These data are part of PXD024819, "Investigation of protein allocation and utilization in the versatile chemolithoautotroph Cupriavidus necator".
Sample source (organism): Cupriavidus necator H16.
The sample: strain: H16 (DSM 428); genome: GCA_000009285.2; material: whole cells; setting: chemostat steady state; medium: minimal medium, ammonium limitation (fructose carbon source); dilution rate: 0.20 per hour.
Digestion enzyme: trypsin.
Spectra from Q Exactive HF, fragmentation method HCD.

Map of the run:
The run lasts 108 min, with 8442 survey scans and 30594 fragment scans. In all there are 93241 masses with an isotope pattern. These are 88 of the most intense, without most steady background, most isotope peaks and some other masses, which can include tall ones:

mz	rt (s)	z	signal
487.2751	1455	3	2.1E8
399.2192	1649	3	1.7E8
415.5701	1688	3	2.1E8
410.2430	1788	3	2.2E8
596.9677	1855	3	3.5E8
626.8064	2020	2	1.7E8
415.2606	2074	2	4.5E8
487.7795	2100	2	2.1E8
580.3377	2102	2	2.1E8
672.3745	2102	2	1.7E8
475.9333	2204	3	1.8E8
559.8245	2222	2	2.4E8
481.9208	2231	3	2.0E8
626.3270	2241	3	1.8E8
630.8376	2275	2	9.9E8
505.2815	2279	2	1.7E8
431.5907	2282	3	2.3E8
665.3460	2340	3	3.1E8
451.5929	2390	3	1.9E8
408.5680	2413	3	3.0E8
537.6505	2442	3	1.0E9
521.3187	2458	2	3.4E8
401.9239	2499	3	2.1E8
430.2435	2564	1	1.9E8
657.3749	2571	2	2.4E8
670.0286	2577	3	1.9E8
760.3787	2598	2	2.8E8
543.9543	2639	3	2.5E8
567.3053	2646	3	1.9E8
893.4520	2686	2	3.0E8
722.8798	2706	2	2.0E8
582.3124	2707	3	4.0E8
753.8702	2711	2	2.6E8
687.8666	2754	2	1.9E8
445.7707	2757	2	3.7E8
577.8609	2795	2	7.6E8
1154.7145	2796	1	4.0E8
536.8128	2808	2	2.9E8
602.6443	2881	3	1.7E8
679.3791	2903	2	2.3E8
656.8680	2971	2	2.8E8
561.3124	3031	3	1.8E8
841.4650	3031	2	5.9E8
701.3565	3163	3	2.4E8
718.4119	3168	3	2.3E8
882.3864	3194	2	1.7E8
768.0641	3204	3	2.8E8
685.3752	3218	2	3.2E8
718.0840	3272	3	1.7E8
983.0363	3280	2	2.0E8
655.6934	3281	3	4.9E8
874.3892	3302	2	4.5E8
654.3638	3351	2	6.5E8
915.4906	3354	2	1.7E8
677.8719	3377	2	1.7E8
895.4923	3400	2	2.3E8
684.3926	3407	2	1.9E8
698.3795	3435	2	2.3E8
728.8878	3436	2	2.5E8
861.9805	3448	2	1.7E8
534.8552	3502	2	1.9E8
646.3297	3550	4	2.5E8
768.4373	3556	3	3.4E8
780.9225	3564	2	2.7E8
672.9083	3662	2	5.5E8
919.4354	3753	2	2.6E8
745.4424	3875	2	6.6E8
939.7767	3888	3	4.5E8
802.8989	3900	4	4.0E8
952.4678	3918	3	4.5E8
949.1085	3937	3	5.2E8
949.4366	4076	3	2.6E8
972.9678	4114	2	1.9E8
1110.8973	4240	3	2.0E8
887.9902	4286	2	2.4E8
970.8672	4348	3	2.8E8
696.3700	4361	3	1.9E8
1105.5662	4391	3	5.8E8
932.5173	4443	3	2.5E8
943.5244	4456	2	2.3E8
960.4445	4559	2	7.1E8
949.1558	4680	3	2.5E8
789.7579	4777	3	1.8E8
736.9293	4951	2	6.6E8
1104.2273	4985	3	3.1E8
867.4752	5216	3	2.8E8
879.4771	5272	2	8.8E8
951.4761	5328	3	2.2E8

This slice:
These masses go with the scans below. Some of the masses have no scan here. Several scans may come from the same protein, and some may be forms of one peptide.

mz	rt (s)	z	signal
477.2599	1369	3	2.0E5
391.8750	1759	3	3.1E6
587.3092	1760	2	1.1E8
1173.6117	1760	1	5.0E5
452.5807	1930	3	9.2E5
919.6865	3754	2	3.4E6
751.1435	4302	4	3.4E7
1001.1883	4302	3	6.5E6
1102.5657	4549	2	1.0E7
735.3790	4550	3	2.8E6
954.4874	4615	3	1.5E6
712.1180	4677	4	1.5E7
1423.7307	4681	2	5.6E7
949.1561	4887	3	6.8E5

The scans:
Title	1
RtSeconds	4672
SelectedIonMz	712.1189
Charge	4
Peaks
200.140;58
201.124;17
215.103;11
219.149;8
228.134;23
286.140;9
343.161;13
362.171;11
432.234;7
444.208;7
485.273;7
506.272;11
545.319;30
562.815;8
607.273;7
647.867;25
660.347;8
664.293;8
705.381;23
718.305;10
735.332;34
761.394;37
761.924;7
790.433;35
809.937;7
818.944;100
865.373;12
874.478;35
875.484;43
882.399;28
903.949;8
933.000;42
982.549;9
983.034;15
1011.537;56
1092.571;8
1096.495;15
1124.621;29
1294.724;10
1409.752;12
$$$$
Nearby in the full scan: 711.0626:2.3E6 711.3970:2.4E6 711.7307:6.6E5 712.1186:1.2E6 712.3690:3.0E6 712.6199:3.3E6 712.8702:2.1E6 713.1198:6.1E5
Peak labels:
200.140: a2
215.103: VD internal
228.134: b2
286.140: DLG internal
343.161: DLGG internal
362.171: FVD internal
432.234: y3
444.208: b4
506.272: y8^2+
545.319: y4
562.815: y9^2+
607.273: b5
647.867: y11^2+
660.347: y5
664.293: b6
705.381: y12^2+
718.305: b7-NH3
735.332: b7
761.394: y6
761.924: y13^2+
790.433: y14^2+
809.937: y15-H2O^2+
818.944: y15^2+
865.373: b8-NH3
874.478: y7
875.484: y16^2+
882.399: b8
933.000: y17^2+
1011.537: y8
1096.495: b10
1124.621: y9
1294.724: y11
1409.752: y12
Top hit: NITDYGAFVDLGGIDGLLHITDLAWR (confident, 99%)

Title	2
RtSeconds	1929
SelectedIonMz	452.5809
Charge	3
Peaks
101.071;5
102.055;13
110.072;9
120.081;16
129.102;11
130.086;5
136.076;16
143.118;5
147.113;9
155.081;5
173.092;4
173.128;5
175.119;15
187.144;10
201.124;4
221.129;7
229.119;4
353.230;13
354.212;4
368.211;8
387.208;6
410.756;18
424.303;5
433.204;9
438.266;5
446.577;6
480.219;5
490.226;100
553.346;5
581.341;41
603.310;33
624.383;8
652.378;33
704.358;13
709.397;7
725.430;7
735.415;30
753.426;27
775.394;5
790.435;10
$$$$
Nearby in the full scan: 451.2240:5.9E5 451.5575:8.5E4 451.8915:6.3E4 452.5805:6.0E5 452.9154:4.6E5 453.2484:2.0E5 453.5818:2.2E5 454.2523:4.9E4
Peak labels:
102.055: imm(E)
155.081: AT-H2O internal
173.092: AT internal
175.119: y1
201.124: VE-CO internal
229.119: VE internal
353.230: b3
368.211: b7-H2O^2+
433.204: y3
446.577: precursor-H2O^3+
490.226: y4
553.346: a5
581.341: b5
603.310: y5
624.383: a6
652.378: b6
704.358: y6
725.430: a7
735.415: b7-H2O
753.426: b7
775.394: y7
Top hit: (+26)-RAVVEATLGEER (leaning, 75%)

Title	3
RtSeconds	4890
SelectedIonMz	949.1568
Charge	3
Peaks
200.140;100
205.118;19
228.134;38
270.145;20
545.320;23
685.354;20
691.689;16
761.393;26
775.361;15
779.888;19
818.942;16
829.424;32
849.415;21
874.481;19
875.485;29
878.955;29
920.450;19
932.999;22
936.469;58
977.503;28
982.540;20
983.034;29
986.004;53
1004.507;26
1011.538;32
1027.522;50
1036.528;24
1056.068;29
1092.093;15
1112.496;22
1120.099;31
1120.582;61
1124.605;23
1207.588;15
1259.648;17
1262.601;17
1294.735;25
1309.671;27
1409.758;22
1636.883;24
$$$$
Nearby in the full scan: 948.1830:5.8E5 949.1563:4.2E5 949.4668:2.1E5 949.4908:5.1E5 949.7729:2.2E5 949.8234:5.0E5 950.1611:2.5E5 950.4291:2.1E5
The same neutral mass as scan 1, at another charge, but 4 min later. The peaks in common include that scan's y6, y7, y8, y11, y12, y15^2+, y16^2+ and y17^2+.
Peak labels:
200.140: a2
228.134: b2
545.320: y4
761.393: y6
818.942: y15^2+
874.481: y7
875.485: y16^2+
932.999: y17^2+
982.540: y18^2+
983.034: y18^2+ 13C
1011.538: y8
1056.068: y19^2+
1120.099: y21^2+
1294.735: y11
1309.671: y24^2+
1409.758: y12
1636.883: y15
Top hit: NITDYGAFVDLGGIDGLLHITDLAWR (confident, 99%)

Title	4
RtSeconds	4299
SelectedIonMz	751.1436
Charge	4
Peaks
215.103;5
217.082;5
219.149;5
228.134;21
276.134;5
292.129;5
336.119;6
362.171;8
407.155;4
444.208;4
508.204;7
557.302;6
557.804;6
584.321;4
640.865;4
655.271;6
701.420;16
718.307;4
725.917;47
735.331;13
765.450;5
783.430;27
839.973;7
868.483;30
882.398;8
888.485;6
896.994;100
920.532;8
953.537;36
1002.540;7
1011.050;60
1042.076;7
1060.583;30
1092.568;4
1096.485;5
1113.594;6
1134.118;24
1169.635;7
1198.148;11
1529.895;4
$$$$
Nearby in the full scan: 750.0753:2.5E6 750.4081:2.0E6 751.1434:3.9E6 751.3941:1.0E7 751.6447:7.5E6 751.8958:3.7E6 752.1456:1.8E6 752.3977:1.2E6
Relative to scan 3, the neutral mass is about 156.10 Da heavier. Shared peaks include scan 3's b2. Moved by the same mass, divided by the ion's charge: scan 3's y4 to 701.420 (y5 here), y15^2+ to 896.994 (y16^2+ here), y16^2+ to 953.537 (y17^2+ here), y17^2+ to 1011.050 (y18^2+ here), y18^2+ to 1060.583 (y19^2+ here).
Peak labels:
215.103: VD internal
217.082: TD internal
228.134: b2
276.134: GAF internal
292.129: YGA internal
336.119: DYG internal
362.171: FVD internal
407.155: DYGA internal
444.208: b4
584.321: y9^2+
640.865: y10^2+
701.420: y5
718.307: b7-NH3
725.917: y12^2+
735.331: b7
783.430: y13^2+
839.973: y14^2+
868.483: y15^2+
882.398: b8
888.485: y16-NH3^2+
896.994: y16^2+
953.537: y17^2+
1002.540: y18-NH3^2+
1011.050: y18^2+
1060.583: y19^2+
1096.485: b10
1134.118: y20^2+
1169.635: y21^2+
1198.148: y22^2+
Top hit: NITDYGAFVDLGGIDGLLHITDLAWRR (confident, 99%)

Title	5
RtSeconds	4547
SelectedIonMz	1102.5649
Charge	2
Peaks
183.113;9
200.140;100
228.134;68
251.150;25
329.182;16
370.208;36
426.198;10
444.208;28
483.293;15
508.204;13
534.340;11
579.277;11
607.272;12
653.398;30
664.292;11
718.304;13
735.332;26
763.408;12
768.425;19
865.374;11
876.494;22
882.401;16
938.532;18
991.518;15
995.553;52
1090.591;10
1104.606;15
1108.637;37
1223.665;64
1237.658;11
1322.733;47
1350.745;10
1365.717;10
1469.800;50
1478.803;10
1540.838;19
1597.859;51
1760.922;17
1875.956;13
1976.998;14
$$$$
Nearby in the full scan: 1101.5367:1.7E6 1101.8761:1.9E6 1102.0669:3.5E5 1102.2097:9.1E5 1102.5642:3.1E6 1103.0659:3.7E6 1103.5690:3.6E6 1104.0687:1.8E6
Compared with scan 1, this peptide measures about 641.33 Da lighter. The peaks in common include scan 1's b2, b4, b5, b6, b7 and b8. Shifted by that mass: scan 1's y8 to 370.208 (y3 here), y9 to 483.293 (y4 here), y11 to 653.398 (y6 here), y12 to 768.425 (y7 here).
Peak labels:
200.140: a2
228.134: b2
251.150: LH internal
329.182: b3
370.208: y3
426.198: b4-H2O
444.208: b4
483.293: y4
579.277: a5
607.272: b5
653.398: y6
664.292: b6
718.304: b7-NH3
735.332: b7
768.425: y7
865.374: b8-NH3
882.401: b8
938.532: y9
995.553: y10
1108.637: y11
1223.665: y12
1322.733: y13
1469.800: y14
1540.838: y15
1597.859: y16
1760.922: y17
1875.956: y18
1976.998: y19
Top hit: NITDYGAFVDLGGIDGLLHIT (confident, 99%)

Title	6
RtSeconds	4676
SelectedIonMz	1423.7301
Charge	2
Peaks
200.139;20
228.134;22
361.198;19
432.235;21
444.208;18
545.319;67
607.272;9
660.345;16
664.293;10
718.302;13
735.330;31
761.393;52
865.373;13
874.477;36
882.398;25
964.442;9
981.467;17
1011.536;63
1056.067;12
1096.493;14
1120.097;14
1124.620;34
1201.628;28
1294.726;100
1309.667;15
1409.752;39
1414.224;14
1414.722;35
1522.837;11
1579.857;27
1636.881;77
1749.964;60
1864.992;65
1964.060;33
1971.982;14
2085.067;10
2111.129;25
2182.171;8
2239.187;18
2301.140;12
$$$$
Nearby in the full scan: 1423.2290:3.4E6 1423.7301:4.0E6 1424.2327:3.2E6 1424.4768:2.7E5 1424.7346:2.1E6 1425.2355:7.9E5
Peak labels:
200.139: a2
228.134: b2
361.198: y2
432.235: y3
444.208: b4
545.319: y4
607.272: b5
660.345: y5
664.293: b6
718.302: b7-NH3
735.330: b7
761.393: y6
865.373: b8-NH3
874.477: y7
882.398: b8
964.442: b9-NH3
981.467: b9
1011.536: y8
1056.067: y19^2+
1096.493: b10
1120.097: y21^2+
1124.620: y9
1201.628: y22^2+
1294.726: y11
1309.667: y24^2+
1409.752: y12
1414.224: precursor-H2O^2+
1414.722: precursor-NH3^2+
1522.837: y13
1579.857: y14
1636.881: y15
1749.964: y16
1864.992: y17
1964.060: y18
1971.982: b19
2085.067: b20
2111.129: y19
2182.171: y20
2239.187: y21
2301.140: b22
Top hit: NITDYGAFVDLGGIDGLLHITDLAWR picked at isotope +1 (confident, 99%)

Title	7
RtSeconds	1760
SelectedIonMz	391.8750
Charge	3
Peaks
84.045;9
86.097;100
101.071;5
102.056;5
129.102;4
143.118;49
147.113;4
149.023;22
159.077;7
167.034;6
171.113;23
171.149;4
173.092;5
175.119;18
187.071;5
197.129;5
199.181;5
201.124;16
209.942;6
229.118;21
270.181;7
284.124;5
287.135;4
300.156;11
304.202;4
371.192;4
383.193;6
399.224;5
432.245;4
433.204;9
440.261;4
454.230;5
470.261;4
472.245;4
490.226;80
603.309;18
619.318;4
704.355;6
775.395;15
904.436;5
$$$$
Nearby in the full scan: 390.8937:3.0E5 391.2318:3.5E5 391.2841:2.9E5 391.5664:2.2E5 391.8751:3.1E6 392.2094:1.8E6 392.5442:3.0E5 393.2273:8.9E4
Peak labels:
84.045: imm(E-H2O)
86.097: imm(L/I)
102.056: imm(E)
143.118: a2
159.077: GE-CO internal
171.113: b2
173.092: AT internal
175.119: y1
187.071: GE internal
201.124: VE-CO internal
229.118: VE internal
270.181: b3
287.135: y2-NH3
300.156: VEA internal
399.224: b4
433.204: y3
470.261: b5
490.226: y4
603.309: y5
704.355: y6
775.395: y7
904.436: y8
Top hit: AVVEATLGEER (confident, 99%)

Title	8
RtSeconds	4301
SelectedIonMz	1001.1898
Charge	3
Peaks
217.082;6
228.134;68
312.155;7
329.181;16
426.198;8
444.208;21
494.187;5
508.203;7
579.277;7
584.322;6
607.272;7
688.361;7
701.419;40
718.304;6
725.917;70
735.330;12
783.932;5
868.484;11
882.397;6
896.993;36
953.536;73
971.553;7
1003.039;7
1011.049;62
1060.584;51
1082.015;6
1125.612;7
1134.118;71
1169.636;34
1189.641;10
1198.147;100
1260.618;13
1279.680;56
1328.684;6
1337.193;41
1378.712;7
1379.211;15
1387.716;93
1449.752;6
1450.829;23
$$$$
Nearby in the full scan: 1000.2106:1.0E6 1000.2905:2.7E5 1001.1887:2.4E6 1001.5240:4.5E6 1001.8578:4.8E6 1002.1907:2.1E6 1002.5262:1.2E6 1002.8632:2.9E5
Same neutral mass as scan 4, at another charge and at about the same time. Recurring here: that scan's y15^2+, y16^2+, y17^2+, y18^2+, y19^2+, y20^2+, y21^2+ and y22^2+.
Peak labels:
217.082: TD internal
228.134: b2
312.155: b3-NH3
329.181: b3
426.198: b4-H2O
444.208: b4
579.277: a5
584.322: y9^2+
607.272: b5
701.419: y5
718.304: b7-NH3
725.917: y12^2+
735.330: b7
868.484: y15^2+
882.397: b8
896.993: y16^2+
953.536: y17^2+
1011.049: y18^2+
1060.584: y19^2+
1125.612: y20-NH3^2+
1134.118: y20^2+
1169.636: y21^2+
1189.641: y22-NH3^2+
1198.147: y22^2+
1279.680: y23^2+
1328.684: y24-NH3^2+
1337.193: y24^2+
1378.712: y25-H2O^2+
1379.211: y25-NH3^2+
1387.716: y25^2+
1450.829: y12
Top hit: NITDYGAFVDLGGIDGLLHITDLAWRR (confident, 99%)

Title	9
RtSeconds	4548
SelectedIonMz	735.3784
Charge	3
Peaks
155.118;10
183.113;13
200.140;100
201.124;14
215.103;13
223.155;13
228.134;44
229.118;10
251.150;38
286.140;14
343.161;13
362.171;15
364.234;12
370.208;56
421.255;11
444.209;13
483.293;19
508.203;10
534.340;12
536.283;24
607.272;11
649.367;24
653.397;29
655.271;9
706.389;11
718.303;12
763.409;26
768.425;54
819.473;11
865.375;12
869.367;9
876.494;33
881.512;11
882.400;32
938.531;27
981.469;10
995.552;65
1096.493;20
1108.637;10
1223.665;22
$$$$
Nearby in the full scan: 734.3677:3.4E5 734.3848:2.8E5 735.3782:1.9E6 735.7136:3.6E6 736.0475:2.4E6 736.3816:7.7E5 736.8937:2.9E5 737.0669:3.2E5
Same neutral mass as scan 5, at another charge and at about the same time. The peaks in common include that scan's y3, y4, y6, y7, y9, y10, y11 and y12.
Peak labels:
200.140: a2
201.124: DL-CO internal
215.103: VD internal
223.155: LH-CO internal
228.134: b2
229.118: DL internal
251.150: LH internal
286.140: DLG internal
343.161: DLGG internal
362.171: FVD internal
364.234: LLH internal
370.208: y3
421.255: GLLH internal
444.209: b4
483.293: y4
607.272: b5
653.397: y6
718.303: b7-NH3
768.425: y7
865.375: b8-NH3
881.512: y8
882.400: b8
938.531: y9
981.469: b9
995.552: y10
1096.493: b10
1108.637: y11
1223.665: y12
Top hit: NITDYGAFVDLGGIDGLLHIT (confident, 99%)

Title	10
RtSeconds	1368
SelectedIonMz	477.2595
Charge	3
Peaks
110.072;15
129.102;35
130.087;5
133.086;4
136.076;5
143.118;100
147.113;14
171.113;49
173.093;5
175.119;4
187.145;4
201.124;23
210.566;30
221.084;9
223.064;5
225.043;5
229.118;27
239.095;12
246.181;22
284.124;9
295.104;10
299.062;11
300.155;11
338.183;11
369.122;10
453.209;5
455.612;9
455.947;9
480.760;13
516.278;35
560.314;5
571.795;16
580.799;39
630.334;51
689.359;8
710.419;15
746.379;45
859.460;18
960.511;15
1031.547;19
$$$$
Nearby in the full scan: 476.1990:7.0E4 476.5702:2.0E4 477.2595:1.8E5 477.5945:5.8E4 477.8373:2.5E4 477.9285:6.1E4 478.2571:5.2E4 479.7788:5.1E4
Against scan 7, the neutral mass is about 256.15 Da heavier. Shared peaks include scan 7's b2. Moved by the same mass: that scan's y3 to 689.359 (y5 here), y4 to 746.379 (y6 here), y5 to 859.460 (y7 here), y6 to 960.511 (y8 here), y7 to 1031.547 (y9 here).
Peak labels:
129.102: y1-H2O
130.087: y1-NH3
143.118: a2
147.113: y1
171.113: b2
173.093: AT internal
201.124: VE-CO internal
229.118: VE internal
300.155: VEA internal
480.760: y8^2+
516.278: y9^2+
560.314: y4
571.795: y10-H2O^2+
580.799: y10^2+
630.334: y11^2+
689.359: y5
746.379: y6
859.460: y7
960.511: y8
1031.547: y9
Top hit: AVVEATLGEERQK (confident, 99%)

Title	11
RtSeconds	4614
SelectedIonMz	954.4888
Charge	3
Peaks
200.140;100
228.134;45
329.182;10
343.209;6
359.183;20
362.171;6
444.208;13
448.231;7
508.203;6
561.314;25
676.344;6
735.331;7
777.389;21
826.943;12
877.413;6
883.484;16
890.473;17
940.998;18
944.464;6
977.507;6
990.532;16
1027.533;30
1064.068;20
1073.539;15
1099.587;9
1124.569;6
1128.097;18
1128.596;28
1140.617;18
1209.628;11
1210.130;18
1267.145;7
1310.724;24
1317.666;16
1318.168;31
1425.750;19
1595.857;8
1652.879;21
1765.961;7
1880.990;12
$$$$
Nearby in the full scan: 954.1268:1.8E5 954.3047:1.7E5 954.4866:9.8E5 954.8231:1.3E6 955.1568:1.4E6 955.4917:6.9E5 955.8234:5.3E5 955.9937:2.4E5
Compared with scan 3, the neutral mass is about 16.00 Da heavier. The peaks in common include that scan's b2. Shifted by that mass: scan 3's y4 to 561.314, y6 to 777.389, y7 to 890.473, y8 to 1027.533, y11 to 1310.724.
Peak labels:
200.140: a2
228.134: b2
329.182: b3
359.183: y2-H2O
362.171: FVD internal
444.208: b4
448.231: y3
561.314: y4
676.344: y5
735.331: b7
777.389: y6
826.943: y15^2+
883.484: y16^2+
890.473: y7
940.998: y17^2+
990.532: y18^2+
1027.533: y8
1064.068: y19^2+
1099.587: y20^2+
1128.097: y21^2+
1128.596: y21^2+ 13C
1140.617: y9
1209.628: y22^2+
1210.130: y22^2+ 13C
1267.145: y23^2+
1310.724: y11
1317.666: y24^2+
1318.168: y24^2+ 13C
1425.750: y12
1595.857: y14
1652.879: y15
1765.961: y16
1880.990: y17
Top hit: NITDYGAFVDLGGIDGLLHITDLAW(ox)R (leaning, 70%)

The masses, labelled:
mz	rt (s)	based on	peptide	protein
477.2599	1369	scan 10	AVVEATLGEERQK	rpsA
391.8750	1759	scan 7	AVVEATLGEER	rpsA
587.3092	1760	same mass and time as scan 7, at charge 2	AVVEATLGEER	rpsA
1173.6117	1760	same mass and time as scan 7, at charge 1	AVVEATLGEER	rpsA
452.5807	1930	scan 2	(+26)-RAVVEATLGEER (uncertain)	rpsA, if the peptide is right
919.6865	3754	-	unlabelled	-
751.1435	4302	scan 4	NITDYGAFVDLGGIDGLLHITDLAWRR	rpsA
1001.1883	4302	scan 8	NITDYGAFVDLGGIDGLLHITDLAWRR	rpsA
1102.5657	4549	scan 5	NITDYGAFVDLGGIDGLLHIT	rpsA
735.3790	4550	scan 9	NITDYGAFVDLGGIDGLLHIT	rpsA
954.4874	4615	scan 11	NITDYGAFVDLGGIDGLLHITDLAW(ox)R (uncertain)	rpsA, if the peptide is right
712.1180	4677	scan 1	NITDYGAFVDLGGIDGLLHITDLAWR	rpsA
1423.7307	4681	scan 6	NITDYGAFVDLGGIDGLLHITDLAWR picked at isotope +1	rpsA
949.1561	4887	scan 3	NITDYGAFVDLGGIDGLLHITDLAWR	rpsA

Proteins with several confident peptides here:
- Scans 1, 3, 4, 5, 6, 7, 8, 9 and 10: 5 peptides of 30S ribosomal protein S1 (rpsA, Q0KDH6). These scans cover residues 177-189 and 206-232 of its 564 residues. Scans 2 and 11 may belong here too.